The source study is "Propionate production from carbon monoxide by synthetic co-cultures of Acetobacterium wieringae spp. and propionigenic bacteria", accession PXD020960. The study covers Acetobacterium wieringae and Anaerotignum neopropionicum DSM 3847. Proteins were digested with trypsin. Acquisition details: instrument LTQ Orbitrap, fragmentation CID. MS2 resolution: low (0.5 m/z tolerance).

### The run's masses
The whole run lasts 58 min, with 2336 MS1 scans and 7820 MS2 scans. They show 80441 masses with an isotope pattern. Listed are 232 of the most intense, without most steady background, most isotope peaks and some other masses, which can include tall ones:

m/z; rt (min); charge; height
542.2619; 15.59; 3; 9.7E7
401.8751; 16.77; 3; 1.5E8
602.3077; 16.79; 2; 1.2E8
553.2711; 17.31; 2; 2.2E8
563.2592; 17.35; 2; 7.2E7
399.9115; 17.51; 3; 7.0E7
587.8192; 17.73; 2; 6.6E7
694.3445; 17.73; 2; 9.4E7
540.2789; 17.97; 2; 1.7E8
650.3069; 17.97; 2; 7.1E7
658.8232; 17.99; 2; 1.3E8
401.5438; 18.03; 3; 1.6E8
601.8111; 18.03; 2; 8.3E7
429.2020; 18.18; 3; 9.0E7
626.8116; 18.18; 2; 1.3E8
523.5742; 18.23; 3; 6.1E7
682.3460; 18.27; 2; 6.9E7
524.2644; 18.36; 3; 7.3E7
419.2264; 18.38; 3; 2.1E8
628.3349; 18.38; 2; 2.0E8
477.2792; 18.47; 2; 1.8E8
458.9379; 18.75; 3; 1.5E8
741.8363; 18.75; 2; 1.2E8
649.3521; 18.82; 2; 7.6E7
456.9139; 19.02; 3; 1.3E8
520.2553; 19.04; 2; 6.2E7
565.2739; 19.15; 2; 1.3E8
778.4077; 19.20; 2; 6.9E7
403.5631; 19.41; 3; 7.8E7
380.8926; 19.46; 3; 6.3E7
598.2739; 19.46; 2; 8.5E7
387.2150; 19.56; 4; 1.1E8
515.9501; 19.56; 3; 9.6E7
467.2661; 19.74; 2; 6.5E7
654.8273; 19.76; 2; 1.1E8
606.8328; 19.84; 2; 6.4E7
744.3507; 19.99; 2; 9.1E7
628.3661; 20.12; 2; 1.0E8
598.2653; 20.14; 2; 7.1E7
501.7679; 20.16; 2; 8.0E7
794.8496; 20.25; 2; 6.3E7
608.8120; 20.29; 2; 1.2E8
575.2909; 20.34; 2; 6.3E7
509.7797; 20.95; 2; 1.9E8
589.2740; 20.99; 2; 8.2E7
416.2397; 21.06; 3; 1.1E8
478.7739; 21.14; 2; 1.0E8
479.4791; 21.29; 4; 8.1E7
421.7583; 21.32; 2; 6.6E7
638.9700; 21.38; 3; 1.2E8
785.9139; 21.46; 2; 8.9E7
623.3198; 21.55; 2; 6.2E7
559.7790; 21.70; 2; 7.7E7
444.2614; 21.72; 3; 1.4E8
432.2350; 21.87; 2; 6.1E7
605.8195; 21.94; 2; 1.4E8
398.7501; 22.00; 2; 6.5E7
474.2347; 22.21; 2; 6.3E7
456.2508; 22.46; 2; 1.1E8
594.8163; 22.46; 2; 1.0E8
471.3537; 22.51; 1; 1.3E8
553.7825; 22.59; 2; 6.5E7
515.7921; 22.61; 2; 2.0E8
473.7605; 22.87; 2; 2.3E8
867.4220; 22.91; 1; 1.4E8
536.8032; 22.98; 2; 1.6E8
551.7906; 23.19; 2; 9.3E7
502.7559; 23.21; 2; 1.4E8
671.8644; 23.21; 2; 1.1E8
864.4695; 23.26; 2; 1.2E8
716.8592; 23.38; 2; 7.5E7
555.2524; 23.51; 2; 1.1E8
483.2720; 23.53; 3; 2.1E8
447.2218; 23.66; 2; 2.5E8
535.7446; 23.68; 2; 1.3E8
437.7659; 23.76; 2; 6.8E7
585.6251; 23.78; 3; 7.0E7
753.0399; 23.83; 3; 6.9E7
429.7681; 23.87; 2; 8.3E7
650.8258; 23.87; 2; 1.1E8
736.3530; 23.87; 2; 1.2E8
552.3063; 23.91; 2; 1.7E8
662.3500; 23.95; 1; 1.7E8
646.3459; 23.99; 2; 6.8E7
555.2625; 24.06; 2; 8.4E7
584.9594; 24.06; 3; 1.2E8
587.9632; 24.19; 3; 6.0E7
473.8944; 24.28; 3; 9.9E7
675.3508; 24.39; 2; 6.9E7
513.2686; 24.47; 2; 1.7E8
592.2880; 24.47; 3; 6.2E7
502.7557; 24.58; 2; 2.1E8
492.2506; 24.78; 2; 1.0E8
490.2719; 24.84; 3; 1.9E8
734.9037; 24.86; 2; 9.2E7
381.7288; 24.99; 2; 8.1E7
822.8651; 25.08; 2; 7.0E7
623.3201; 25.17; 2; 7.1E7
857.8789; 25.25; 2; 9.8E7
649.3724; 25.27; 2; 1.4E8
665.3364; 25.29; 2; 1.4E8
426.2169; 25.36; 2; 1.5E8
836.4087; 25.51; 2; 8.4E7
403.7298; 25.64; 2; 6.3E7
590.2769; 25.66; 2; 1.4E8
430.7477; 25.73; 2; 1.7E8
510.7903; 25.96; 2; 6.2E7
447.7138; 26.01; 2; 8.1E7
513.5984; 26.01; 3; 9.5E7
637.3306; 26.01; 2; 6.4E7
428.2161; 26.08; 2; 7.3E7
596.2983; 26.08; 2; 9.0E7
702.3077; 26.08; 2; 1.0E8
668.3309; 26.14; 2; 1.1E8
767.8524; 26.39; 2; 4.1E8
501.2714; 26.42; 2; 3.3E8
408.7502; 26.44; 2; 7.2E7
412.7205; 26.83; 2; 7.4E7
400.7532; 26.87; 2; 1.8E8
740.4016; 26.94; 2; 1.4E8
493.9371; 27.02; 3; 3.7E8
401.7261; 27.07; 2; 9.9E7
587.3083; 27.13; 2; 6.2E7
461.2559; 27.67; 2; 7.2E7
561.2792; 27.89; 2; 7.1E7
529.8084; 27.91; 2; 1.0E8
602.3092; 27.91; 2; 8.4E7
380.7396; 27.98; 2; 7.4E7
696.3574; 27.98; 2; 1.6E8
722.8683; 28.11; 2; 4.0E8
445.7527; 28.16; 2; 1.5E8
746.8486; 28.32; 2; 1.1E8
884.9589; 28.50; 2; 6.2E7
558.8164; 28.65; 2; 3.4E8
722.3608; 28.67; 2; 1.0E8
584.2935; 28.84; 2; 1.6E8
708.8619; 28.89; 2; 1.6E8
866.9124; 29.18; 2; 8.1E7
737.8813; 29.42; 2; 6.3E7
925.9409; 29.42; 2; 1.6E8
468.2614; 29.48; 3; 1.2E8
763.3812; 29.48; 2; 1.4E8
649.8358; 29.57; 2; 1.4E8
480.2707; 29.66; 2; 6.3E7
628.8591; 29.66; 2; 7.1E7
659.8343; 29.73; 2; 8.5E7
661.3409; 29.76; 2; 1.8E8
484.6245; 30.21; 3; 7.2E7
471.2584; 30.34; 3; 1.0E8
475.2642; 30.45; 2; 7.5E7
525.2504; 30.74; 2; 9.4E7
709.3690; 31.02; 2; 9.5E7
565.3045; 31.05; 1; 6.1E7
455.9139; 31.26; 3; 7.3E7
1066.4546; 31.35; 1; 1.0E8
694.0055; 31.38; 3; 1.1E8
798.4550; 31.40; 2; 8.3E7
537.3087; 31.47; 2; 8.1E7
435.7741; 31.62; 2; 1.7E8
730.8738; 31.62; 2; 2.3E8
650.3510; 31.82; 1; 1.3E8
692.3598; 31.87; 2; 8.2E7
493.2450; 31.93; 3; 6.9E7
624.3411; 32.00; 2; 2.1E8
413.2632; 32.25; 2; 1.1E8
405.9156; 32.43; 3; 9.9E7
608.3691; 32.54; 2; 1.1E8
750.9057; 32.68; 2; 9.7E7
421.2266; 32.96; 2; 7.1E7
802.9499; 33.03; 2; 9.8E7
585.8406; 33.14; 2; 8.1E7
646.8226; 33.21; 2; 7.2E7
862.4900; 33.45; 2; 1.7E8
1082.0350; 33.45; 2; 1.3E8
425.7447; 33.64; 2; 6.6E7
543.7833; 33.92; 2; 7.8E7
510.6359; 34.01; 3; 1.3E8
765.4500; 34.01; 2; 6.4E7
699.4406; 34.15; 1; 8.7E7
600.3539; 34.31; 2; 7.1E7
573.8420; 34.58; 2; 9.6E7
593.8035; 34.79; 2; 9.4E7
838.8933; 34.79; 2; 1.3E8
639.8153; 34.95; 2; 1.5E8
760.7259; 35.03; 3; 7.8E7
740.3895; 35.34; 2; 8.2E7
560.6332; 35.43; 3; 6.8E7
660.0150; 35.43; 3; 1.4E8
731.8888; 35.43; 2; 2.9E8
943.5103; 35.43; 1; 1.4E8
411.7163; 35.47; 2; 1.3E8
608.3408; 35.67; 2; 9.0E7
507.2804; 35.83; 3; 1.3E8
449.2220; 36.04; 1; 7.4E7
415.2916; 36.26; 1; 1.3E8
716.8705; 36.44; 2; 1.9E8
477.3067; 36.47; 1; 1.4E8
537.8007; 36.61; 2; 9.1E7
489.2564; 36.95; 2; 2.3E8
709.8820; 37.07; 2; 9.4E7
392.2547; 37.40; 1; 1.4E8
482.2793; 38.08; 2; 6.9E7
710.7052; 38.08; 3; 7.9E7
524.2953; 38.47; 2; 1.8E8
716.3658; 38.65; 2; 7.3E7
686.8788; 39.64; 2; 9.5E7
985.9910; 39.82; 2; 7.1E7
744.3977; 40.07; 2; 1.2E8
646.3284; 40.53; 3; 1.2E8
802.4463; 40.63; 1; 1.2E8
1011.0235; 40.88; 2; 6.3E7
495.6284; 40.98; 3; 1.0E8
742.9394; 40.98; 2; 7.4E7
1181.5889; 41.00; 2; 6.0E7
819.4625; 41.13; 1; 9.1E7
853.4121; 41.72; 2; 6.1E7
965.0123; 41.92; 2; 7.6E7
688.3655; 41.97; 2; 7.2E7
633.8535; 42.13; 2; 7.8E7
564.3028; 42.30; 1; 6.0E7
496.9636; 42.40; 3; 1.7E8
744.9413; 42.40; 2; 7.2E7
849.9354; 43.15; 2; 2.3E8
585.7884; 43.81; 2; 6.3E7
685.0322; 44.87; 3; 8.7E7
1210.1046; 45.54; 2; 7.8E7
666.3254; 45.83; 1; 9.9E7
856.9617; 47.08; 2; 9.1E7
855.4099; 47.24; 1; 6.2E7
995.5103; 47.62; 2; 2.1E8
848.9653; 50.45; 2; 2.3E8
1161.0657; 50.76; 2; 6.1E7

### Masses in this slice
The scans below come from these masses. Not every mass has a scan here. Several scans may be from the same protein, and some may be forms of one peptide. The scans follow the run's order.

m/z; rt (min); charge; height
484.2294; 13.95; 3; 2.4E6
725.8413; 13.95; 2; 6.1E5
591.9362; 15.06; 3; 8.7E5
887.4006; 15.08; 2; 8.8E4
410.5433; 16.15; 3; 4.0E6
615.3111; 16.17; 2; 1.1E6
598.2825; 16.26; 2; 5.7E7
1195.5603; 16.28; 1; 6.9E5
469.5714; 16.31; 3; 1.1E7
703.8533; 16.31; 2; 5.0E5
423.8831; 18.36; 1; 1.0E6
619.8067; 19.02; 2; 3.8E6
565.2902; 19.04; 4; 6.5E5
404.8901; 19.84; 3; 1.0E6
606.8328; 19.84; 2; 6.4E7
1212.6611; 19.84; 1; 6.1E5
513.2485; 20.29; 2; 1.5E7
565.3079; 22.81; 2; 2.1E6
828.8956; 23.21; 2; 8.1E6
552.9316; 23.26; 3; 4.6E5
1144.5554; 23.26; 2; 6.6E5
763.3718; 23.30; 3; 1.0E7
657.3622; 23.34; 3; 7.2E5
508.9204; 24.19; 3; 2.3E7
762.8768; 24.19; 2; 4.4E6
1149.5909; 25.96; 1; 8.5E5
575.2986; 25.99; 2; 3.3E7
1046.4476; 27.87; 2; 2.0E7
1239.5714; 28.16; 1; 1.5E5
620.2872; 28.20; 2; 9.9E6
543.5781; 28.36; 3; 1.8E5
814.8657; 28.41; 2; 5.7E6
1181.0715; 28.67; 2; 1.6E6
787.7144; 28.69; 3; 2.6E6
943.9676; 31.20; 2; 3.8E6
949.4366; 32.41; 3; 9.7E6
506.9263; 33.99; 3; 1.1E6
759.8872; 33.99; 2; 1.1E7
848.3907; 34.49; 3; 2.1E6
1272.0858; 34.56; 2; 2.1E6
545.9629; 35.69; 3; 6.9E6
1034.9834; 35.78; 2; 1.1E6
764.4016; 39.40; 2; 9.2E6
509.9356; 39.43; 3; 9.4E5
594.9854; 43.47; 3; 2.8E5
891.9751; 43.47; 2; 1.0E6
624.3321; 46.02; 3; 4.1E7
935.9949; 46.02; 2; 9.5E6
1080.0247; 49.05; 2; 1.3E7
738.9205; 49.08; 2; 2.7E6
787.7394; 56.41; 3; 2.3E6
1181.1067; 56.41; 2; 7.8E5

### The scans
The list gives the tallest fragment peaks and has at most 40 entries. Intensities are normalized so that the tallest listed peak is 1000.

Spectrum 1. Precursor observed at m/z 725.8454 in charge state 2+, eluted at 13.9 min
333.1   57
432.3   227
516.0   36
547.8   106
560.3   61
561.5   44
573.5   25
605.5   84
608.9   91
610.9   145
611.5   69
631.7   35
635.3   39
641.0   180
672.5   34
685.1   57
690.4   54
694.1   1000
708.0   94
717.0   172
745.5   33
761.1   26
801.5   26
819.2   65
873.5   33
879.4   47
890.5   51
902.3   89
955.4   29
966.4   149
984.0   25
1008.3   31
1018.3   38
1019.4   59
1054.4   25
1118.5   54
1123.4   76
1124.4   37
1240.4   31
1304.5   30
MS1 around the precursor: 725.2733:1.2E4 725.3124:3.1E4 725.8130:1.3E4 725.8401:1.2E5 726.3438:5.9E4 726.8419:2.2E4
Leading candidate: GIADKM[Oxidation]EEEVGEK, probability 99%
From: Glutamine synthetase (glnA_1, A0A136WDX0, Anaerotignum neopropionicum)
Peak assignments: y3 = 333.1 | y4 = 432.3 | y6 = 690.4 | y8 = 966.4 | y9^2 = 547.8 | y10^2 = 605.5 | y11^2 = 641.0 | b8 = 890.5 | b9 = 1019.4 | b10 = 1118.5 | b12 = 1304.5 | y7-H2O = 801.5 | b8-NH3 = 873.5 | precursor-H2O^2 = 717.0

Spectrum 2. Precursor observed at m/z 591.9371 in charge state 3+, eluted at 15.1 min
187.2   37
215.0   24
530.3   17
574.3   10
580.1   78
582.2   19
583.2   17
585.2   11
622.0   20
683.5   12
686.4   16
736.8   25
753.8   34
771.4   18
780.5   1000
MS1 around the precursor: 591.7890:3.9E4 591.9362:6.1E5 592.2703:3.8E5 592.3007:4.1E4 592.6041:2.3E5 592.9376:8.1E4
Leading candidate: TISTEAC[Carbamidomethyl]TDYNEGGKK, probability 90%
From: Pyruvate, phosphate dikinase (ppdK, A0A136WJ78, Anaerotignum neopropionicum)
Peak assignments: y13^2 = 736.8 | y14^2 = 780.5 | b2 = 215.0 | a2 = 187.2

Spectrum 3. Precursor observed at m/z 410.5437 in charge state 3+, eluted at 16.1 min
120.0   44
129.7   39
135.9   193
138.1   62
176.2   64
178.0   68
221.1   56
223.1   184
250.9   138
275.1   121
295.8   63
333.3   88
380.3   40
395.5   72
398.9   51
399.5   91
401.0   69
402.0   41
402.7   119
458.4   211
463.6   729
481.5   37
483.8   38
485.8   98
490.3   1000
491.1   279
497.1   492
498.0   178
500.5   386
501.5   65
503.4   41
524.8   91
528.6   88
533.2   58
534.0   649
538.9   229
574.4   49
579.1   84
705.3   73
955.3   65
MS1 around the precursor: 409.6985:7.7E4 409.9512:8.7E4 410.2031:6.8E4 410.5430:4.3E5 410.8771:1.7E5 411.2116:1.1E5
Leading candidate: YSYGGQALDKK, probability 99%
From: Glutamine synthetase (glnA_1, A0A136WDX0, Anaerotignum neopropionicum)
Peak assignments: y2 = 275.1 | y2^2 = 138.1 | y4 = 503.4 | y5 = 574.4 | y7^2 = 380.3 | y9^2 = 490.3 | y10^2 = 534.0 | b2 = 250.9 | b9 = 955.3 | y10-H2O^2 = 524.8 | b10-H2O^2 = 533.2 | a2 = 223.1 | immonium Y = 135.9

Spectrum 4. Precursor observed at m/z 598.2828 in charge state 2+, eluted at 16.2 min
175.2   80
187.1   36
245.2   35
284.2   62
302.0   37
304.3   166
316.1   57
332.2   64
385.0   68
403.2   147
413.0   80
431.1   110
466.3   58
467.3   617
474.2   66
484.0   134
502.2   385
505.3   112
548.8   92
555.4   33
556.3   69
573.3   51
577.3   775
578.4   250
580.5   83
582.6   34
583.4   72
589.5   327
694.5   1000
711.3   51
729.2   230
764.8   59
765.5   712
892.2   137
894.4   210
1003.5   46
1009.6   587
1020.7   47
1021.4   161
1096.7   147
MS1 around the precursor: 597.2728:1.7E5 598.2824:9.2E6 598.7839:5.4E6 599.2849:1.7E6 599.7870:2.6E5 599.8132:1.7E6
Leading candidate: VSDEAVQYER, probability 99%
From: 2,3-diketo-L-gulonate-binding periplasmic protein YiaO (yiaO_1, A0A136WHI4, Anaerotignum neopropionicum)
Peak assignments: y1 = 175.2 | y2 = 304.3 | y3 = 467.3 | y5 = 694.5 | y6 = 765.5 | y7 = 894.4 | y8 = 1009.6 | y8^2 = 505.3 | y9 = 1096.7 | y9^2 = 548.8 | b2 = 187.1 | b3 = 302.0 | b4 = 431.1 | b5 = 502.2 | b7 = 729.2 | b9 = 1021.4 | y4-H2O = 577.3 | b3-H2O = 284.2 | b4-H2O = 413.0 | b6-H2O = 583.4 | b7-H2O = 711.3 | b9-H2O = 1003.5 | a4 = 403.2 | a6 = 573.3 | precursor-H2O^2 = 589.5

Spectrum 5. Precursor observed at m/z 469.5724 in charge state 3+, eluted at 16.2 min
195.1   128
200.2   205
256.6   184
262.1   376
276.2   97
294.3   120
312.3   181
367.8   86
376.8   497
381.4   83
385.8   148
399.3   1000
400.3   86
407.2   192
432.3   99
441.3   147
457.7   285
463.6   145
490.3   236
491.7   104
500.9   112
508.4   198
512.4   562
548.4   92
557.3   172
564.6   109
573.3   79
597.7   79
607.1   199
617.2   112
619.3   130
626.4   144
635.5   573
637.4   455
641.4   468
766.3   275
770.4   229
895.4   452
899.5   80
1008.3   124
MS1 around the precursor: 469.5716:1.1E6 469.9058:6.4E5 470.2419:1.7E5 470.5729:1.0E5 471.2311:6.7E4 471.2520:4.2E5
Leading candidate: HGVLTEEEIHSR, probability 99%
From: Glutamine synthetase (glnA_1, A0A136WDX0, Anaerotignum neopropionicum)
Peak assignments: y2 = 262.1 | y3 = 399.3 | y3^2 = 200.2 | y4 = 512.4 | y4^2 = 256.6 | y5 = 641.4 | y6 = 770.4 | y6^2 = 385.8 | y7 = 899.5 | y8^2 = 500.9 | y9^2 = 557.3 | y10^2 = 607.1 | y11^2 = 635.5 | b2 = 195.1 | b3 = 294.3 | b4 = 407.2 | b5 = 508.4 | b6 = 637.4 | b7 = 766.3 | b8 = 895.4 | b9 = 1008.3 | b10^2 = 573.3 | b11^2 = 617.2 | y7-H2O^2 = 441.3 | y9-H2O^2 = 548.4 | y10-H2O^2 = 597.7 | y11-H2O^2 = 626.4 | b3-H2O = 276.2 | b5-H2O = 490.3 | b6-H2O = 619.3 | y6-H2O^2 or b10-H2O^3 = 376.8 | precursor-H2O^3 = 463.6 | y3 13C = 400.3

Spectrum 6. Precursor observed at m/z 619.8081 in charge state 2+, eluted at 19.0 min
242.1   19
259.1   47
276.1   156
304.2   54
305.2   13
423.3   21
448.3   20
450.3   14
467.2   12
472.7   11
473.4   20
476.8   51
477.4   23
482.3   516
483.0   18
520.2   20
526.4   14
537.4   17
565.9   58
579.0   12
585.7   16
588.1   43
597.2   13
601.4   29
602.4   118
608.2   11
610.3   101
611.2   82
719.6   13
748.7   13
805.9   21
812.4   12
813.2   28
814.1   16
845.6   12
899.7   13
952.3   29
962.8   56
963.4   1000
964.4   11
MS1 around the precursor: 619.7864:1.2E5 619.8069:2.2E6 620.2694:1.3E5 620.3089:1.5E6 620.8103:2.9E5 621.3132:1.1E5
Leading candidate: none found

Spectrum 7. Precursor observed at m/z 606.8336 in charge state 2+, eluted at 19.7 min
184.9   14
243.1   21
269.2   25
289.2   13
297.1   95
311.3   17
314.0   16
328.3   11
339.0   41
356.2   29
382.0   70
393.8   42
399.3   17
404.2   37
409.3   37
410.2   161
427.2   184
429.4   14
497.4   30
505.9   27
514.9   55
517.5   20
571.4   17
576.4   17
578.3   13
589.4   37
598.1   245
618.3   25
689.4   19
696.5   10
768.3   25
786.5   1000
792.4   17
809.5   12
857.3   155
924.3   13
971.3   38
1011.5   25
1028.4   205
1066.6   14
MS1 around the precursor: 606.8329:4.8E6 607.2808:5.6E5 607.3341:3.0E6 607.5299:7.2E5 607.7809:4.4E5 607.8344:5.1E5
Leading candidate: ALGNAPATIDAAK, probability 99%
From: 2,3-diketo-L-gulonate-binding periplasmic protein YiaO (yiaO_1, A0A136WHI4, Anaerotignum neopropionicum)
Peak assignments: y3 = 289.2 | y4 = 404.2 | y6 = 618.3 | y8 = 786.5 | y8^2 = 393.8 | y9 = 857.3 | y10 = 971.3 | y11 = 1028.4 | y11^2 = 514.9 | b4 = 356.2 | b5 = 427.2 | b9 = 809.5 | b12 = 1066.6 | y8-H2O = 768.3 | y11-NH3 = 1011.5 | b4-NH3 = 339.0 | b5-H2O = 409.3 | b5-NH3 = 410.2 | precursor-H2O^2 = 598.1

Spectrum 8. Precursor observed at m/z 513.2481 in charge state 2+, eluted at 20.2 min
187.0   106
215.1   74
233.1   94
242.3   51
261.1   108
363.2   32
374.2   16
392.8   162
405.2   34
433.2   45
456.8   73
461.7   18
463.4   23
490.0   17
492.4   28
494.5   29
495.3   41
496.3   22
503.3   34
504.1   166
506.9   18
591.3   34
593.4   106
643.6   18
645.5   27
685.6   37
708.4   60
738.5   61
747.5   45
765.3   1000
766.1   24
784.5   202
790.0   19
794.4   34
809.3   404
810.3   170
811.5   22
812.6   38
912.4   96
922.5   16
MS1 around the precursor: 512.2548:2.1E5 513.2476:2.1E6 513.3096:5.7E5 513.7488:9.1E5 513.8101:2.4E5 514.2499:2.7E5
Leading candidate: LFGDTETSR, probability 99%
From: Glutamine synthetase (glnA_1, A0A136WDX0, Anaerotignum neopropionicum)
Peak assignments: y3 = 363.2 | y4 = 492.4 | y5 = 593.4 | y6 = 708.4 | y7 = 765.3 | y8 = 912.4 | y8^2 = 456.8 | b2 = 261.1 | b4 = 433.2 | b6-H2O = 645.5 | a2 = 233.1 | a4 = 405.2 | precursor-H2O^2 = 504.1

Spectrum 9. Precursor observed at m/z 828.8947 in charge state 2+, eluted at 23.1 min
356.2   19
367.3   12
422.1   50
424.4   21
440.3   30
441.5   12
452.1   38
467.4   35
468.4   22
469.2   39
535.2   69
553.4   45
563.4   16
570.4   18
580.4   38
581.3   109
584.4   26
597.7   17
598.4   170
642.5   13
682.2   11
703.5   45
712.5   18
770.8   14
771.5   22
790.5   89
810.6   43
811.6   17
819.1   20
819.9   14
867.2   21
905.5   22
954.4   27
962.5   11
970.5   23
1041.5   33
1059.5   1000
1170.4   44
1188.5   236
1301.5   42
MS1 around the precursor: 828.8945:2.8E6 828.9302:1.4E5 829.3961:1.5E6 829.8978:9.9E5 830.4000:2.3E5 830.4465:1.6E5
Leading candidate: GANLLEPGDSPSENTR, probability 90%
From: Glutamine synthetase (glnA_1, A0A136WDX0, Anaerotignum neopropionicum)
Peak assignments: y6 = 703.5 | y7 = 790.5 | y8 = 905.5 | y10 = 1059.5 | y11 = 1188.5 | y12 = 1301.5 | b5 = 469.2 | b6 = 598.4 | b10 = 954.4 | y10-H2O = 1041.5 | y11-H2O = 1170.4 | b6-H2O = 580.4 | b6-NH3 = 581.3

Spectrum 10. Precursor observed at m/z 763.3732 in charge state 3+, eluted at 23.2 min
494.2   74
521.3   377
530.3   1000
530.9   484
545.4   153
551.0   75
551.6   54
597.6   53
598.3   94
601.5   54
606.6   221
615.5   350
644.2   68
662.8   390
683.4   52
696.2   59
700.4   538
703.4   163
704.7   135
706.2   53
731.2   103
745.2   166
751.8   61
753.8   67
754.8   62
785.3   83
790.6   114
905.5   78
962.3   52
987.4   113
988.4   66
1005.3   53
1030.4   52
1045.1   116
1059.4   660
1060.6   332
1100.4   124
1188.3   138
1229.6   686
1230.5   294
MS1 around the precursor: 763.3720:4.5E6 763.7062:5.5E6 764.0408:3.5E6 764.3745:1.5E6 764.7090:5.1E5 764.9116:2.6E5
Compared with scan 9, this peptide measures about 631.32 Da heavier. The peaks in common include that scan's y6, y7, y8, y10 and y11. Shifted by that mass: that scan's b5 to 1100.4 (b11 here), b6 to 1229.6 (b12 here).
Leading candidate: SISTDKGANLLEPGDSPSENTR, probability 90%
From: Glutamine synthetase (glnA_1, A0A136WDX0, Anaerotignum neopropionicum)
Peak assignments: y6 = 703.4 | y7 = 790.6 | y8 = 905.5 | y9 = 962.3 | y10 = 1059.4 | y10^2 = 530.3 | y11 = 1188.3 | b10 = 987.4 | b10^2 = 494.2 | b11 = 1100.4 | b11^2 = 551.0 | b12 = 1229.6 | b12^2 = 615.5 | b14-H2O^2 = 683.4 | b10 13C = 988.4 | y10 13C = 1060.6 | b12 13C = 1230.5

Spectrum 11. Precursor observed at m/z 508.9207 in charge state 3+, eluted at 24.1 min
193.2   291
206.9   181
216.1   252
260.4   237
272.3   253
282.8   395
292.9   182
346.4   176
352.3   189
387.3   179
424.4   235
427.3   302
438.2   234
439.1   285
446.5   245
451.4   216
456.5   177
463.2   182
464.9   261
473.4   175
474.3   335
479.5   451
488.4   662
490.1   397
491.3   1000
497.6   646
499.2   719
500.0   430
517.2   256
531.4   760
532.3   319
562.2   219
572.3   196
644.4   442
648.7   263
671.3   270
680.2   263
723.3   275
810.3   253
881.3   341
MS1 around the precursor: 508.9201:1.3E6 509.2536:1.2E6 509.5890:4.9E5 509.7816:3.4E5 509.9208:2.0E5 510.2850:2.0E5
Leading candidate: C[Carbamidomethyl]SKYEAAALENIR, probability 90%
From: 2,3-diketo-L-gulonate-binding periplasmic protein YiaO (yiaO_1, A0A136WHI4, Anaerotignum neopropionicum)
Peak assignments: y4 = 531.4 | y5 = 644.4 | b7 = 810.3 | b8 = 881.3 | b9^2 = 497.6 | b10^2 = 562.2 | y4 13C = 532.3

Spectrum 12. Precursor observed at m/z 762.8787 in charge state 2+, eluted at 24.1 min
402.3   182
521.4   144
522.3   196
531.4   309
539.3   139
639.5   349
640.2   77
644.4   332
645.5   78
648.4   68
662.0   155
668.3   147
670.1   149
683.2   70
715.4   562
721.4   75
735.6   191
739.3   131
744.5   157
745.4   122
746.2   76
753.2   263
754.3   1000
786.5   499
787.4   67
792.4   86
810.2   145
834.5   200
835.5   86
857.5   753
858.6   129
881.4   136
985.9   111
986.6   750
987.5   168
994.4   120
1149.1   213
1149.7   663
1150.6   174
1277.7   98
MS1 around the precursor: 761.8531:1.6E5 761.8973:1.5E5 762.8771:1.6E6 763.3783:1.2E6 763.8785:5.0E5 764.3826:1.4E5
The same neutral mass as scan 11, at another charge and at about the same time. The peaks in common include that scan's b8, y4 and y5.
Leading candidate: C[Carbamidomethyl]SKYEAAALENIR, probability 99%
From: 2,3-diketo-L-gulonate-binding periplasmic protein YiaO (yiaO_1, A0A136WHI4, Anaerotignum neopropionicum)
Peak assignments: y3 = 402.3 | y4 = 531.4 | y5 = 644.4 | y6 = 715.4 | y7 = 786.5 | y8 = 857.5 | y9 = 986.6 | y10 = 1149.7 | y11 = 1277.7 | y11^2 = 639.5 | y12^2 = 683.2 | b4 = 539.3 | b5 = 668.3 | b6 = 739.3 | b8 = 881.4 | b9 = 994.4 | b4-NH3 = 522.3 | b6-H2O = 721.4 | b7-H2O = 792.4 | a5 = 640.2 | precursor-H2O^2 = 754.3 | y5 13C = 645.5 | y7 13C = 787.4 | y8 13C = 858.6 | y9 13C = 987.5 | y10 13C = 1150.6

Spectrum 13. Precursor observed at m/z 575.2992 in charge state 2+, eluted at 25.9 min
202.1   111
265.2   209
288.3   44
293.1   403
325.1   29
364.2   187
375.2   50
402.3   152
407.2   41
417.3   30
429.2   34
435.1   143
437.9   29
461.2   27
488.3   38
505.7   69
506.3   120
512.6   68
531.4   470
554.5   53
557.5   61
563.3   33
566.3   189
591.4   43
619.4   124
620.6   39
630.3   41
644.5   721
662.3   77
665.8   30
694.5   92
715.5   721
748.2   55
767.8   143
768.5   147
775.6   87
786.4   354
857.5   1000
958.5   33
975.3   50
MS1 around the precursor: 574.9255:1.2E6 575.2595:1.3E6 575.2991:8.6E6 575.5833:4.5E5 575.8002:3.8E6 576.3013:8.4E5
Against scan 11, the neutral mass is about 375.16 Da lighter. Recurring here: that scan's y4 and y5. Moved by the same mass: that scan's b7 to 435.1 (b4 here), b8 to 506.3 (b5 here).
Leading candidate: YEAAALENIR, probability 99%
From: 2,3-diketo-L-gulonate-binding periplasmic protein YiaO (yiaO_1, A0A136WHI4, Anaerotignum neopropionicum)
Peak assignments: y2 = 288.3 | y3 = 402.3 | y4 = 531.4 | y5 = 644.5 | y6 = 715.5 | y7 = 786.4 | y8 = 857.5 | y8^2 = 429.2 | b2 = 293.1 | b3 = 364.2 | b4 = 435.1 | b5 = 506.3 | b6 = 619.4 | b9 = 975.3 | y7-H2O = 768.5 | b4-H2O = 417.3 | b5-H2O = 488.3 | b9-NH3 = 958.5 | a2 = 265.2 | a4 = 407.2 | a6 = 591.4 | precursor-H2O^2 = 566.3

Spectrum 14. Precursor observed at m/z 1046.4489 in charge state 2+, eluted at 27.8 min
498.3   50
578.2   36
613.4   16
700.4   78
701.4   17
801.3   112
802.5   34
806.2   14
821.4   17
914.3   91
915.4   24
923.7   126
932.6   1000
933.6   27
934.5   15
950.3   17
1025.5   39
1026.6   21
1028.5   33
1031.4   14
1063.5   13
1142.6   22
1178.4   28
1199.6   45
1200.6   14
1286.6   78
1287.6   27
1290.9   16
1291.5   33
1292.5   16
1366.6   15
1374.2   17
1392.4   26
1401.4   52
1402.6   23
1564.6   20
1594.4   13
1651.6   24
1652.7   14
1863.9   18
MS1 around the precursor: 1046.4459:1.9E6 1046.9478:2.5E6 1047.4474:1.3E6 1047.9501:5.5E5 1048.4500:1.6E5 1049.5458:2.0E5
Leading candidate: VEPDSYDSGVELTSDC[Carbamidomethyl]YR, probability 99%
From: 2,3-diketo-L-gulonate-binding periplasmic protein YiaO (yiaO_1, A0A136WHI4, Anaerotignum neopropionicum)
Peak assignments: y3 = 498.3 | y5 = 700.4 | y6 = 801.3 | y7 = 914.3 | y9 = 1142.6 | y10 = 1199.6 | y11 = 1286.6 | y12 = 1401.4 | y13 = 1564.6 | y14 = 1651.6 | y16^2 = 932.6 | b9 = 950.3 | b11 = 1178.4 | b12 = 1291.5 | b13 = 1392.4 | y8-H2O = 1025.5 | y16-H2O^2 = 923.7 | b10-H2O = 1031.4 | y5 13C = 701.4 | y6 13C = 802.5 | y7 13C = 915.4 | y8-H2O 13C = 1026.6 | y10 13C = 1200.6 | y11 13C = 1287.6 | b12 13C = 1292.5 | y12 13C = 1402.6 | y14 13C = 1652.7

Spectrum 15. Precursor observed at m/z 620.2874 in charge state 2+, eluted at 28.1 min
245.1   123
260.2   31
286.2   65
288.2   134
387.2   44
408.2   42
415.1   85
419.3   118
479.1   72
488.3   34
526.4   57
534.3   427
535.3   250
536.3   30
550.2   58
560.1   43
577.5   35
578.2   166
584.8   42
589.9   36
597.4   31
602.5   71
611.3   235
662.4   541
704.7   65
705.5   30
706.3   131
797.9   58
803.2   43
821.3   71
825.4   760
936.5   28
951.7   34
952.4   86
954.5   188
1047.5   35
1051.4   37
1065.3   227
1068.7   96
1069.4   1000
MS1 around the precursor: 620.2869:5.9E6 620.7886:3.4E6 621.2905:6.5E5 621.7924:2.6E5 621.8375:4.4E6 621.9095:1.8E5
Leading candidate: AVDEYQDMLR, probability 99%
From: Glutamine synthetase (glnA_1, A0A136WDX0, Anaerotignum neopropionicum)
Peak assignments: y2 = 288.2 | y3 = 419.3 | y4 = 534.3 | y5 = 662.4 | y6 = 825.4 | y7 = 954.5 | y8 = 1069.4 | y9^2 = 584.8 | b3 = 286.2 | b4 = 415.1 | b5 = 578.2 | b6 = 706.3 | b7 = 821.3 | b8 = 952.4 | y7-H2O = 936.5 | y8-H2O = 1051.4 | b9-H2O = 1047.5 | a4 = 387.2 | a5 = 550.2 | precursor-H2O^2 = 611.3

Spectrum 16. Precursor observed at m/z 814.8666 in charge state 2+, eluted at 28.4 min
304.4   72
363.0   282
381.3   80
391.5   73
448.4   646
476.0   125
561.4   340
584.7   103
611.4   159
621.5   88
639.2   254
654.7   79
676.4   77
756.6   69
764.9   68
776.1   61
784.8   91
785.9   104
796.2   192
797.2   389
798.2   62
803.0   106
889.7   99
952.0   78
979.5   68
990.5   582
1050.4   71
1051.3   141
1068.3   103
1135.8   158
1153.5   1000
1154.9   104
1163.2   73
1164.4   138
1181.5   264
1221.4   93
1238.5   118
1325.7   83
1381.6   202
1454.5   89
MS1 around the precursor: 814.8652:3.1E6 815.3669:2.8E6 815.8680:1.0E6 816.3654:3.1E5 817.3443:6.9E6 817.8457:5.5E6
Leading candidate: SC[Carbamidomethyl]DIYTDNVLGSER, probability 99%
From: 2,3-diketo-L-gulonate-binding periplasmic protein YiaO (yiaO_1, A0A136WHI4, Anaerotignum neopropionicum)
Peak assignments: y4 = 448.4 | y5 = 561.4 | y8 = 889.7 | y9 = 990.5 | y10 = 1153.5 | y12 = 1381.6 | b3 = 363.0 | b4 = 476.0 | b5 = 639.2 | b9 = 1068.3 | b10 = 1181.5 | b11 = 1238.5 | b12 = 1325.7 | b13 = 1454.5 | y7-H2O = 756.6 | b9-H2O = 1050.4 | b9-NH3 = 1051.3 | b10-H2O = 1163.2 | b10-NH3 = 1164.4 | b11-NH3 = 1221.4 | a5 = 611.4

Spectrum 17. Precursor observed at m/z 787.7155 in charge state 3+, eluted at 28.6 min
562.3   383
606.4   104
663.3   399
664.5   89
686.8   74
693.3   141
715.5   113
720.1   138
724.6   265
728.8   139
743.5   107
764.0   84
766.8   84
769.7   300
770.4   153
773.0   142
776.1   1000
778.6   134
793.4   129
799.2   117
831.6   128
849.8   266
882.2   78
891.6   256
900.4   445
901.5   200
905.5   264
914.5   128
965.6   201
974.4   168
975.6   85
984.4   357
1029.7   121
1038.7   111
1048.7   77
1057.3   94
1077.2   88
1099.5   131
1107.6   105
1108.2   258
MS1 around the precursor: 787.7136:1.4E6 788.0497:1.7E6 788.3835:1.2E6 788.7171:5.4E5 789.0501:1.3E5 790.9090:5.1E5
Leading candidate: TALQQGTVDGQDNGAELTWQTK, probability 99%
From: 2,3-diketo-L-gulonate-binding periplasmic protein YiaO (yiaO_1, A0A136WHI4, Anaerotignum neopropionicum)
Peak assignments: y4 = 562.3 | y5 = 663.3 | y7 = 905.5 | y13^2 = 724.6 | y15^2 = 831.6 | y16^2 = 882.2 | y18^2 = 974.4 | y19^2 = 1038.7 | b9 = 914.5 | b11 = 1099.5 | b14^2 = 693.3 | b15^2 = 728.8 | b16^2 = 793.4 | b17^2 = 849.8 | b18^2 = 900.4 | b21^2 = 1108.2 | y12-H2O^2 = 686.8 | b18-H2O^2 = 891.6 | b19-H2O^2 = 984.4 | b20-H2O^2 = 1048.7

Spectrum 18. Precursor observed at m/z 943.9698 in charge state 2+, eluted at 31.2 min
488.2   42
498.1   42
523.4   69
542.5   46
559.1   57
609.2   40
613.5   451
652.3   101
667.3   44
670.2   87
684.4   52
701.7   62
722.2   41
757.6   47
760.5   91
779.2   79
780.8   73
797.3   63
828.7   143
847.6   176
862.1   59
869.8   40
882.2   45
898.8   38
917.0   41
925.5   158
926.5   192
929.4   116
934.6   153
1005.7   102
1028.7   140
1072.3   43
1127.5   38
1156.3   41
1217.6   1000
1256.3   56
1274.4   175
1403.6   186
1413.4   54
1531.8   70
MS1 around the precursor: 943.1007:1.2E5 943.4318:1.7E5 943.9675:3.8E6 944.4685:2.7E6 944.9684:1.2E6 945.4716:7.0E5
Leading candidate: ELIQGEPDASSFPNGGLR, probability 90%
From: Glutamine synthetase (glnA_1, A0A136WDX0, Anaerotignum neopropionicum)
Peak assignments: y6 = 613.5 | y7 = 760.5 | y8 = 847.6 | y9 = 934.6 | y10 = 1005.7 | y12 = 1217.6 | y14 = 1403.6 | y15 = 1531.8 | b6 = 670.2 | b11 = 1127.5 | b12 = 1274.4 | b5-H2O = 523.4 | b6-H2O = 652.3 | a9 = 925.5

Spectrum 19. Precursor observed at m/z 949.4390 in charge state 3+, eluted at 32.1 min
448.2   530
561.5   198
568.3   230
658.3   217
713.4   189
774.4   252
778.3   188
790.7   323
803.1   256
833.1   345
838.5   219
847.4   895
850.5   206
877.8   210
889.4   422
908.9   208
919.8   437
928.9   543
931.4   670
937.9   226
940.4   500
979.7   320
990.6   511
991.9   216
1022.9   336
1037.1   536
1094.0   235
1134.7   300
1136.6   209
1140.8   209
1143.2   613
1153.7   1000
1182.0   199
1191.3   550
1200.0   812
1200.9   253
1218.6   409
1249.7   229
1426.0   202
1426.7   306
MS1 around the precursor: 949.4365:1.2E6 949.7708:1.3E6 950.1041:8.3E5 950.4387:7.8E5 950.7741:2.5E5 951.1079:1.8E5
Relative to scan 16, this peptide measures about 1217.58 Da heavier. The peaks in common include that scan's y4, y8 and y9.
Leading candidate: M[Oxidation]RLEQESGGTLSC[Carbamidomethyl]DIYTDNVLGSER, probability 90%
From: 2,3-diketo-L-gulonate-binding periplasmic protein YiaO (yiaO_1, A0A136WHI4, Anaerotignum neopropionicum)
Peak assignments: y4 = 448.2 | y7 = 774.4 | y8 = 889.4 | y9 = 990.6 | y19^2 = 1022.9 | b11 = 1218.6 | b14^2 = 790.7 | b15^2 = 847.4 | b16^2 = 928.9 | b17^2 = 979.7 | b18^2 = 1037.1 | b19^2 = 1094.0 | b20^2 = 1143.2 | b21^2 = 1200.0 | y11-NH3 = 1249.7 | b15-H2O^2 = 838.5 | b16-H2O^2 = 919.8 | b20-H2O^2 = 1134.7 | b21-H2O^2 = 1191.3

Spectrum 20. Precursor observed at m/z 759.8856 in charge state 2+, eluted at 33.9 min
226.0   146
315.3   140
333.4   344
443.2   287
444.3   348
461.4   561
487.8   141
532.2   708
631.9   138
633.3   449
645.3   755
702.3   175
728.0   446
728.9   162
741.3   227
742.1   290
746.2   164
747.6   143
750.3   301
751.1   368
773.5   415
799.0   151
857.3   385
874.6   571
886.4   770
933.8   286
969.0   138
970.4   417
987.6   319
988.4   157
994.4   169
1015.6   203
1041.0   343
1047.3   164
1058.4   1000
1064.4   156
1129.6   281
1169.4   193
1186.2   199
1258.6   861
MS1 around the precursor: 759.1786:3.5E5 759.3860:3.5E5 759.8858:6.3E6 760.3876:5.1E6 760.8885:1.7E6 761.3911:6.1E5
Leading candidate: IM[Oxidation]ENELQLAQWK, probability 99%
From: 2,3-diketo-L-gulonate-binding periplasmic protein YiaO (yiaO_1, A0A136WHI4, Anaerotignum neopropionicum)
Peak assignments: y2 = 333.4 | y3 = 461.4 | y4 = 532.2 | y5 = 645.3 | y6 = 773.5 | y7 = 886.4 | y8 = 1015.6 | y9 = 1129.6 | y10 = 1258.6 | b5 = 633.3 | b6 = 746.2 | b7 = 874.6 | b8 = 987.6 | b9 = 1058.4 | y2-H2O = 315.3 | y3-H2O = 443.2 | precursor-H2O^2 = 751.1 | b8 13C = 988.4

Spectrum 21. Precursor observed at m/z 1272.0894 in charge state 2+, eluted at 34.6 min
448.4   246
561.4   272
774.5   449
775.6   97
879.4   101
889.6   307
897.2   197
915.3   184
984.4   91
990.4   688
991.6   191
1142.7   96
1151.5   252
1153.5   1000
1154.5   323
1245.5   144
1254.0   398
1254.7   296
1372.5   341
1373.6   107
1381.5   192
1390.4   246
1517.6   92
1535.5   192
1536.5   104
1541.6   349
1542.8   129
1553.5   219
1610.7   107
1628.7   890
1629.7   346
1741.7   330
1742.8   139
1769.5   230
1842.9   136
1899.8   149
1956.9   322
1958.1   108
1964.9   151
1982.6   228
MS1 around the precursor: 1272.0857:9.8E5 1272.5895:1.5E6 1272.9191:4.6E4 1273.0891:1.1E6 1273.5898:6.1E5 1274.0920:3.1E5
Against scan 16, this peptide measures about 914.45 Da heavier. Recurring here: that scan's y4, y5, y8, y9, y10 and y12. Moved by the same mass: scan 16's b4 to 1390.4 (b13 here), b5 to 1553.5 (b14 here), b9 to 1982.6 (b18 here).
Leading candidate: LEQESGGTLSC[Carbamidomethyl]DIYTDNVLGSER, probability 99%
From: 2,3-diketo-L-gulonate-binding periplasmic protein YiaO (yiaO_1, A0A136WHI4, Anaerotignum neopropionicum)
Peak assignments: y4 = 448.4 | y5 = 561.4 | y7 = 774.5 | y8 = 889.6 | y9 = 990.4 | y10 = 1153.5 | y12 = 1381.5 | y13 = 1541.6 | y14 = 1628.7 | y15 = 1741.7 | y16 = 1842.9 | y17 = 1899.8 | y18 = 1956.9 | y21^2 = 1151.5 | b9 = 915.3 | b13 = 1390.4 | b14 = 1553.5 | b16 = 1769.5 | b18 = 1982.6 | y14-H2O = 1610.7 | b9-H2O = 897.2 | b10-H2O = 984.4 | b13-H2O = 1372.5 | b14-H2O = 1535.5 | b18-H2O = 1964.9 | y7 13C = 775.6 | y9 13C = 991.6 | y10 13C = 1154.5 | b14-H2O 13C = 1536.5 | y14 13C = 1629.7 | y15 13C = 1742.8 | y18 13C = 1958.1

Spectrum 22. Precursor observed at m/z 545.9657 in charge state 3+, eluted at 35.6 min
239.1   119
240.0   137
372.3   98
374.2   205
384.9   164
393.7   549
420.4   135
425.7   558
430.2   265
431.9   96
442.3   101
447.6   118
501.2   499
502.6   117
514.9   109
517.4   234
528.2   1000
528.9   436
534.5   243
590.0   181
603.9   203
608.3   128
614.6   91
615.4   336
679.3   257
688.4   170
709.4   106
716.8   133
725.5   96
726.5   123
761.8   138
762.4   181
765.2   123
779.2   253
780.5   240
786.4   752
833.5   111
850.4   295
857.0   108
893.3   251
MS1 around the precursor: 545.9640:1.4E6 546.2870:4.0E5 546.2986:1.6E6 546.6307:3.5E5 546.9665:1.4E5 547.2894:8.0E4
Against scan 7, this peptide measures about 423.22 Da heavier. Recurring here: that scan's y8, y8^2 and y11^2. Shifted by that mass: that scan's b4 to 779.2 (b7 here), b5 to 850.4 (b8 here).
Leading candidate: FIYALGNAPATIDAAK, probability 90%
From: 2,3-diketo-L-gulonate-binding periplasmic protein YiaO (yiaO_1, A0A136WHI4, Anaerotignum neopropionicum)
Peak assignments: y5 = 517.4 | y8 = 786.4 | y8^2 = 393.7 | y11^2 = 514.9 | y14^2 = 688.4 | b5 = 608.3 | b7 = 779.2 | b8 = 850.4 | b8^2 = 425.7 | b7-NH3 = 762.4

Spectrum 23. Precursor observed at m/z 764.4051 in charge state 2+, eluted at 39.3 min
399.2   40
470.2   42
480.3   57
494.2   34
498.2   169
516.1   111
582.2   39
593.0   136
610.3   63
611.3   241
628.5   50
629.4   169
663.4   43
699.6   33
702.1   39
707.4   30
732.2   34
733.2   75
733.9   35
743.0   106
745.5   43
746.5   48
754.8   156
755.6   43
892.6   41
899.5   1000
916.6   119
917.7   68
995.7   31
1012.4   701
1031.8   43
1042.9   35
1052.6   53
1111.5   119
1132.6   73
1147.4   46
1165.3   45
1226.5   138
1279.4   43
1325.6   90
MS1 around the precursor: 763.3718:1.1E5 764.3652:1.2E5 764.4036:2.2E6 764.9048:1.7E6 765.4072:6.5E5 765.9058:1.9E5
Leading candidate: TTVDVLPYYLSEK, probability 99%
From: Glutamine synthetase (glnA_1, A0A136WDX0, Anaerotignum neopropionicum)
Peak assignments: y7 = 899.5 | y8 = 1012.4 | y9 = 1111.5 | y10 = 1226.5 | y11 = 1325.6 | y11^2 = 663.4 | b5 = 516.1 | b6 = 629.4 | b9 = 1052.6 | b4-H2O = 399.2 | b5-H2O = 498.2 | b6-H2O = 611.3

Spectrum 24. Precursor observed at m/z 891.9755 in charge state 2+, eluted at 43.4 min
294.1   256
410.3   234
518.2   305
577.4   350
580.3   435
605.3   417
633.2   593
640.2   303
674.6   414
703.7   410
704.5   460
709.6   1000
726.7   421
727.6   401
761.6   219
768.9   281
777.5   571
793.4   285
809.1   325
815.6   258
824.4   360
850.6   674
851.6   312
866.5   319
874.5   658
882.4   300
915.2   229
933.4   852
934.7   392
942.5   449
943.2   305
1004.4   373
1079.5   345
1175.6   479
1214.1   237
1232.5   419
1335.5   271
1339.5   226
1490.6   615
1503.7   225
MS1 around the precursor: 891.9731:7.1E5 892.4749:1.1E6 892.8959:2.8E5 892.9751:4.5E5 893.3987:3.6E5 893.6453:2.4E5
Leading candidate: FIYALGNAPATIDAAKF, probability 90%
From: 2,3-diketo-L-gulonate-binding periplasmic protein YiaO (yiaO_1, A0A136WHI4, Anaerotignum neopropionicum)
Peak assignments: y2 = 294.1 | y9 = 933.4 | y10 = 1004.4 | y12 = 1175.6 | b12 = 1232.5 | a5 = 580.3 | y15^2 or b7-H2O = 761.6

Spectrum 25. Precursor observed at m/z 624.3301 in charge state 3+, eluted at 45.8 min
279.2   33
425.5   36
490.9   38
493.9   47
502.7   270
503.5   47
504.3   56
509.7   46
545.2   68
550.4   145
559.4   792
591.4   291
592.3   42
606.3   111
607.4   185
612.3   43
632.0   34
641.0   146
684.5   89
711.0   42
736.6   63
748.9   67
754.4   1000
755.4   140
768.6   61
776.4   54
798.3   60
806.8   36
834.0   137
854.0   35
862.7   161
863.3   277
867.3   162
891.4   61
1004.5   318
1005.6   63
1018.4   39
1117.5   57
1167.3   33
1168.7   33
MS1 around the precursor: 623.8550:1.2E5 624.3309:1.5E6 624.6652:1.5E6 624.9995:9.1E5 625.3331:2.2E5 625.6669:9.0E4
Leading candidate: VTHPEIVDLLYSEVEK, probability 99%
From: 2,3-diketo-L-gulonate-binding periplasmic protein YiaO (yiaO_1, A0A136WHI4, Anaerotignum neopropionicum)
Peak assignments: y4 = 504.3 | y5 = 591.4 | y6 = 754.4 | y7 = 867.3 | y8^2 = 490.9 | b7 = 776.4 | b8 = 891.4 | b9 = 1004.5 | b9^2 = 502.7 | b10 = 1117.5 | b10^2 = 559.4 | b11^2 = 641.0 | b12^2 = 684.5 | b13^2 = 748.9 | b14^2 = 798.3 | b15^2 = 863.3 | b9-H2O^2 = 493.9 | b10-H2O^2 = 550.4 | b15-H2O^2 = 854.0 | y5 13C = 592.3 | y6 13C = 755.4 | b9 13C = 1005.6

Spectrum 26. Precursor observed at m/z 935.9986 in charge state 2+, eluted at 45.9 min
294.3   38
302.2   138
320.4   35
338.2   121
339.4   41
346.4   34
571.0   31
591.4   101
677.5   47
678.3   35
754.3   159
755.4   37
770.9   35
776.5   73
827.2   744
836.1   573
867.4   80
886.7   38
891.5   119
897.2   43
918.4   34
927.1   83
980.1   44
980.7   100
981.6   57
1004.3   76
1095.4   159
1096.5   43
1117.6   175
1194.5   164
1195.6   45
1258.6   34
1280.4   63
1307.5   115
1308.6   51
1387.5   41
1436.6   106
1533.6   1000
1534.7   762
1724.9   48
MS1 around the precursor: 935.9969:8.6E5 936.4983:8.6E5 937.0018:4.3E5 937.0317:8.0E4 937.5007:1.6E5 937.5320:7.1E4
The same neutral mass as scan 25, at another charge and at about the same time. The peaks in common include that scan's b7, b8, b9, b10, y5, y6 and y7.
Leading candidate: VTHPEIVDLLYSEVEK, probability 99%
From: 2,3-diketo-L-gulonate-binding periplasmic protein YiaO (yiaO_1, A0A136WHI4, Anaerotignum neopropionicum)
Peak assignments: y5 = 591.4 | y6 = 754.3 | y7 = 867.4 | y8 = 980.7 | y9 = 1095.4 | y10 = 1194.5 | y11 = 1307.5 | y12 = 1436.6 | y13 = 1533.6 | y14^2 = 836.1 | y15^2 = 886.7 | b3 = 338.2 | b6 = 677.5 | b7 = 776.5 | b8 = 891.5 | b9 = 1004.3 | b10 = 1117.6 | b11 = 1280.4 | b15 = 1724.9 | y14-H2O^2 = 827.2 | precursor-H2O^2 = 927.1 | y6 13C = 755.4 | y8 13C = 981.6 | y9 13C = 1096.5 | y10 13C = 1195.6 | y11 13C = 1308.6 | y13 13C = 1534.7

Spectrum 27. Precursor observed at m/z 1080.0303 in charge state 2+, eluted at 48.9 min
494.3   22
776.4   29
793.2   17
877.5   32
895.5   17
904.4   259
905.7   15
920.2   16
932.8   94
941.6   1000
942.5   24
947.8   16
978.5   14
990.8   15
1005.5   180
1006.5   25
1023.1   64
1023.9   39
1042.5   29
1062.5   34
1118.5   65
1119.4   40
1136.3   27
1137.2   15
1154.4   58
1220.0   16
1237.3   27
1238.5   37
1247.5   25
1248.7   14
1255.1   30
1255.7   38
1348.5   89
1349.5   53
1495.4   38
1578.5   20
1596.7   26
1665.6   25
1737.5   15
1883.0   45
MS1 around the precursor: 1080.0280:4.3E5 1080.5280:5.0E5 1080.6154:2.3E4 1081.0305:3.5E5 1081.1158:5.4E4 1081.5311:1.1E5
Leading candidate: NYPGMTFTELTPEAIAEFK, probability 99%
From: 2,3-diketo-L-gulonate-binding periplasmic protein YiaO (yiaO_1, A0A136WHI4, Anaerotignum neopropionicum)
Peak assignments: y4 = 494.3 | y8 = 904.4 | y9 = 1005.5 | y10 = 1118.5 | y11 = 1247.5 | y12 = 1348.5 | y14 = 1596.7 | y17^2 = 941.6 | b10 = 1154.4 | b11 = 1255.7 | b15 = 1665.6 | y14-H2O = 1578.5 | b7-H2O = 793.2 | b10-H2O = 1136.3 | b11-H2O = 1237.3 | b11-NH3 = 1238.5 | y17-H2O^2 or y17-NH3^2 = 932.8 | y9 13C = 1006.5 | y10 13C = 1119.4 | b10-H2O 13C = 1137.2 | y11 13C = 1248.7 | y12 13C = 1349.5

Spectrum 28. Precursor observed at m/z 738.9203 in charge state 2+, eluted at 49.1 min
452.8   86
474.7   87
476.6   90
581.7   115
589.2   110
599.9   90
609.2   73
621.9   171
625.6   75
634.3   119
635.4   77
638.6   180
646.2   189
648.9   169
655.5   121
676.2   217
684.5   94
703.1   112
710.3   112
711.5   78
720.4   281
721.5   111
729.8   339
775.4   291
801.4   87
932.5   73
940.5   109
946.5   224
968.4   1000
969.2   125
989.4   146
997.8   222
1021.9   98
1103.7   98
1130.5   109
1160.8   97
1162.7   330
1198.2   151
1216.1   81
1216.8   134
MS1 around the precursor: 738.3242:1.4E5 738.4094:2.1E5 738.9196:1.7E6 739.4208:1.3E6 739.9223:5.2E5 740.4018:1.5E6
Leading candidate: FILNTIVAEELSK, probability 99%
From: Glutamine synthetase (glnA_1, A0A136WDX0, Anaerotignum neopropionicum)
Peak assignments: y6 = 676.2 | y7 = 775.4 | y9 = 989.4 | y11^2 = 609.2 | b5 = 589.2 | b7 = 801.4 | b10 = 1130.5 | precursor-H2O^2 = 729.8

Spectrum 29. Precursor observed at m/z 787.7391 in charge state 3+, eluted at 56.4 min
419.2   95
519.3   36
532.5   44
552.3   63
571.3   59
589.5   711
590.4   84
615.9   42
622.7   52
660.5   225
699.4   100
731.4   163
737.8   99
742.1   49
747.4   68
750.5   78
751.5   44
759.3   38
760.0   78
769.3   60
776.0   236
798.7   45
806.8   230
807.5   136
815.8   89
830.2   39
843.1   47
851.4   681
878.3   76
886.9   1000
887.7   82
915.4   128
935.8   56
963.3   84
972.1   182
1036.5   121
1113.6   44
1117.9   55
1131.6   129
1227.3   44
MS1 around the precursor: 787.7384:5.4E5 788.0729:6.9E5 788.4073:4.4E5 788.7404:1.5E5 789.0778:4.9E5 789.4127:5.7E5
Leading candidate: QQVYEVLDGVLGDTLAAGLEDR, probability 90%
From: 2,3-diketo-L-gulonate-binding periplasmic protein YiaO (yiaO_1, A0A136WHI4, Anaerotignum neopropionicum)
Peak assignments: y3 = 419.2 | y5 = 589.5 | y6 = 660.5 | y7 = 731.4 | y12^2 = 615.9 | b4 = 519.3 | b6 = 747.4 | b10 = 1131.6 | b15^2 = 815.8 | b16^2 = 851.4 | b17^2 = 886.9 | b18^2 = 915.4 | b19^2 = 972.1 | b20^2 = 1036.5 | y5-H2O = 571.3 | b10-H2O = 1113.6 | b14-H2O^2 = 750.5 | y5 13C = 590.4

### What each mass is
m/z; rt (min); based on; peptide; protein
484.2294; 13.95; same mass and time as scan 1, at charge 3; GIADKM[Oxidation]EEEVGEK; Glutamine synthetase (A0A136WDX0)
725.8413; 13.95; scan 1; GIADKM[Oxidation]EEEVGEK; Glutamine synthetase (A0A136WDX0)
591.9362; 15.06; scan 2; TISTEAC[Carbamidomethyl]TDYNEGGKK; ppdK
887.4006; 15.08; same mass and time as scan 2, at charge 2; TISTEAC[Carbamidomethyl]TDYNEGGKK; ppdK
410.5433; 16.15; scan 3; YSYGGQALDKK; Glutamine synthetase (A0A136WDX0)
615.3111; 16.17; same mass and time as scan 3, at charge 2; YSYGGQALDKK; Glutamine synthetase (A0A136WDX0)
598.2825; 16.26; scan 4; VSDEAVQYER; 2,3-diketo-L-gulonate-binding periplasmic protein YiaO (A0A136WHI4)
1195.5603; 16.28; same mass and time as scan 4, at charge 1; VSDEAVQYER; 2,3-diketo-L-gulonate-binding periplasmic protein YiaO (A0A136WHI4)
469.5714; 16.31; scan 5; HGVLTEEEIHSR; Glutamine synthetase (A0A136WDX0)
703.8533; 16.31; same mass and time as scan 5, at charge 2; HGVLTEEEIHSR; Glutamine synthetase (A0A136WDX0)
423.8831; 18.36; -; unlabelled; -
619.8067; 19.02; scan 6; unlabelled; -
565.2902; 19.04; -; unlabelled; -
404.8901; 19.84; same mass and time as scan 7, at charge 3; ALGNAPATIDAAK; 2,3-diketo-L-gulonate-binding periplasmic protein YiaO (A0A136WHI4)
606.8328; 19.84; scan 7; ALGNAPATIDAAK; 2,3-diketo-L-gulonate-binding periplasmic protein YiaO (A0A136WHI4)
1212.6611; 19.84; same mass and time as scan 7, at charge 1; ALGNAPATIDAAK; 2,3-diketo-L-gulonate-binding periplasmic protein YiaO (A0A136WHI4)
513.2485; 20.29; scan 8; LFGDTETSR; Glutamine synthetase (A0A136WDX0)
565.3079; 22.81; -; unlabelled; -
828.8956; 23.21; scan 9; GANLLEPGDSPSENTR; Glutamine synthetase (A0A136WDX0)
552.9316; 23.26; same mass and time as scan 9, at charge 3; GANLLEPGDSPSENTR; Glutamine synthetase (A0A136WDX0)
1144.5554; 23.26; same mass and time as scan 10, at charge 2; SISTDKGANLLEPGDSPSENTR; Glutamine synthetase (A0A136WDX0)
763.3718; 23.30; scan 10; SISTDKGANLLEPGDSPSENTR; Glutamine synthetase (A0A136WDX0)
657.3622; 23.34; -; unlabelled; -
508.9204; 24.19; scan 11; C[Carbamidomethyl]SKYEAAALENIR; 2,3-diketo-L-gulonate-binding periplasmic protein YiaO (A0A136WHI4)
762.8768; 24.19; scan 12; C[Carbamidomethyl]SKYEAAALENIR; 2,3-diketo-L-gulonate-binding periplasmic protein YiaO (A0A136WHI4)
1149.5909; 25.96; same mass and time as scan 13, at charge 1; YEAAALENIR; 2,3-diketo-L-gulonate-binding periplasmic protein YiaO (A0A136WHI4)
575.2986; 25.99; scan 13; YEAAALENIR; 2,3-diketo-L-gulonate-binding periplasmic protein YiaO (A0A136WHI4)
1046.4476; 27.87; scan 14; VEPDSYDSGVELTSDC[Carbamidomethyl]YR; 2,3-diketo-L-gulonate-binding periplasmic protein YiaO (A0A136WHI4)
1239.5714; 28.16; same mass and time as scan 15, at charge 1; AVDEYQDMLR; Glutamine synthetase (A0A136WDX0)
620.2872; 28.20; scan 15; AVDEYQDMLR; Glutamine synthetase (A0A136WDX0)
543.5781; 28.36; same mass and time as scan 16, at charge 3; SC[Carbamidomethyl]DIYTDNVLGSER; 2,3-diketo-L-gulonate-binding periplasmic protein YiaO (A0A136WHI4)
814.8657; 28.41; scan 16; SC[Carbamidomethyl]DIYTDNVLGSER; 2,3-diketo-L-gulonate-binding periplasmic protein YiaO (A0A136WHI4)
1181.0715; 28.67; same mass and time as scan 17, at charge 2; TALQQGTVDGQDNGAELTWQTK; 2,3-diketo-L-gulonate-binding periplasmic protein YiaO (A0A136WHI4)
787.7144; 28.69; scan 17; TALQQGTVDGQDNGAELTWQTK; 2,3-diketo-L-gulonate-binding periplasmic protein YiaO (A0A136WHI4)
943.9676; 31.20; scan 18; ELIQGEPDASSFPNGGLR; Glutamine synthetase (A0A136WDX0)
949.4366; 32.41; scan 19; M[Oxidation]RLEQESGGTLSC[Carbamidomethyl]DIYTDNVLGSER; 2,3-diketo-L-gulonate-binding periplasmic protein YiaO (A0A136WHI4)
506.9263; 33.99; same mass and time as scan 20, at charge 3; IM[Oxidation]ENELQLAQWK; 2,3-diketo-L-gulonate-binding periplasmic protein YiaO (A0A136WHI4)
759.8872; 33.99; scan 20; IM[Oxidation]ENELQLAQWK; 2,3-diketo-L-gulonate-binding periplasmic protein YiaO (A0A136WHI4)
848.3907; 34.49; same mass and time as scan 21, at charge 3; LEQESGGTLSC[Carbamidomethyl]DIYTDNVLGSER; 2,3-diketo-L-gulonate-binding periplasmic protein YiaO (A0A136WHI4)
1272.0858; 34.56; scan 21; LEQESGGTLSC[Carbamidomethyl]DIYTDNVLGSER; 2,3-diketo-L-gulonate-binding periplasmic protein YiaO (A0A136WHI4)
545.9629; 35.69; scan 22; FIYALGNAPATIDAAK; 2,3-diketo-L-gulonate-binding periplasmic protein YiaO (A0A136WHI4)
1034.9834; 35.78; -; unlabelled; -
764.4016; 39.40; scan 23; TTVDVLPYYLSEK; Glutamine synthetase (A0A136WDX0)
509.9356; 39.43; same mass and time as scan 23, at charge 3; TTVDVLPYYLSEK; Glutamine synthetase (A0A136WDX0)
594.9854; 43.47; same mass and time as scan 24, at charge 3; FIYALGNAPATIDAAKF; 2,3-diketo-L-gulonate-binding periplasmic protein YiaO (A0A136WHI4)
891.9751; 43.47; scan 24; FIYALGNAPATIDAAKF; 2,3-diketo-L-gulonate-binding periplasmic protein YiaO (A0A136WHI4)
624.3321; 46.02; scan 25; VTHPEIVDLLYSEVEK; 2,3-diketo-L-gulonate-binding periplasmic protein YiaO (A0A136WHI4)
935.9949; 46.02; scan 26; VTHPEIVDLLYSEVEK; 2,3-diketo-L-gulonate-binding periplasmic protein YiaO (A0A136WHI4)
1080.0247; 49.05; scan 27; NYPGMTFTELTPEAIAEFK; 2,3-diketo-L-gulonate-binding periplasmic protein YiaO (A0A136WHI4)
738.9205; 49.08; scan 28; FILNTIVAEELSK; Glutamine synthetase (A0A136WDX0)
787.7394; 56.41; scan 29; QQVYEVLDGVLGDTLAAGLEDR; 2,3-diketo-L-gulonate-binding periplasmic protein YiaO (A0A136WHI4)
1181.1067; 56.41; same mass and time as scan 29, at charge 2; QQVYEVLDGVLGDTLAAGLEDR; 2,3-diketo-L-gulonate-binding periplasmic protein YiaO (A0A136WHI4)

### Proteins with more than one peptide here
- Scans 1, 3, 5, 8, 9, 10, 15, 18, 23 and 28: 10 peptides of Glutamine synthetase (glnA_1, A0A136WDX0, Anaerotignum neopropionicum). These scans cover residues 100-117, 148-158, 178-186, 325-346, 357-366, 463-475, 529-541, 549-560 and 671-683 of its 698 residues.
- Scans 4, 7, 11, 12, 13, 14, 16, 17, 19, 20, 21, 22, 24, 25, 26, 27 and 29: 15 peptides of 2,3-diketo-L-gulonate-binding periplasmic protein YiaO (yiaO_1, A0A136WHI4, Anaerotignum neopropionicum). These scans cover residues 47-81, 84-108, 149-170, 205-216, 232-253, 294-303, 306-337 and 351-366 of its 378 residues.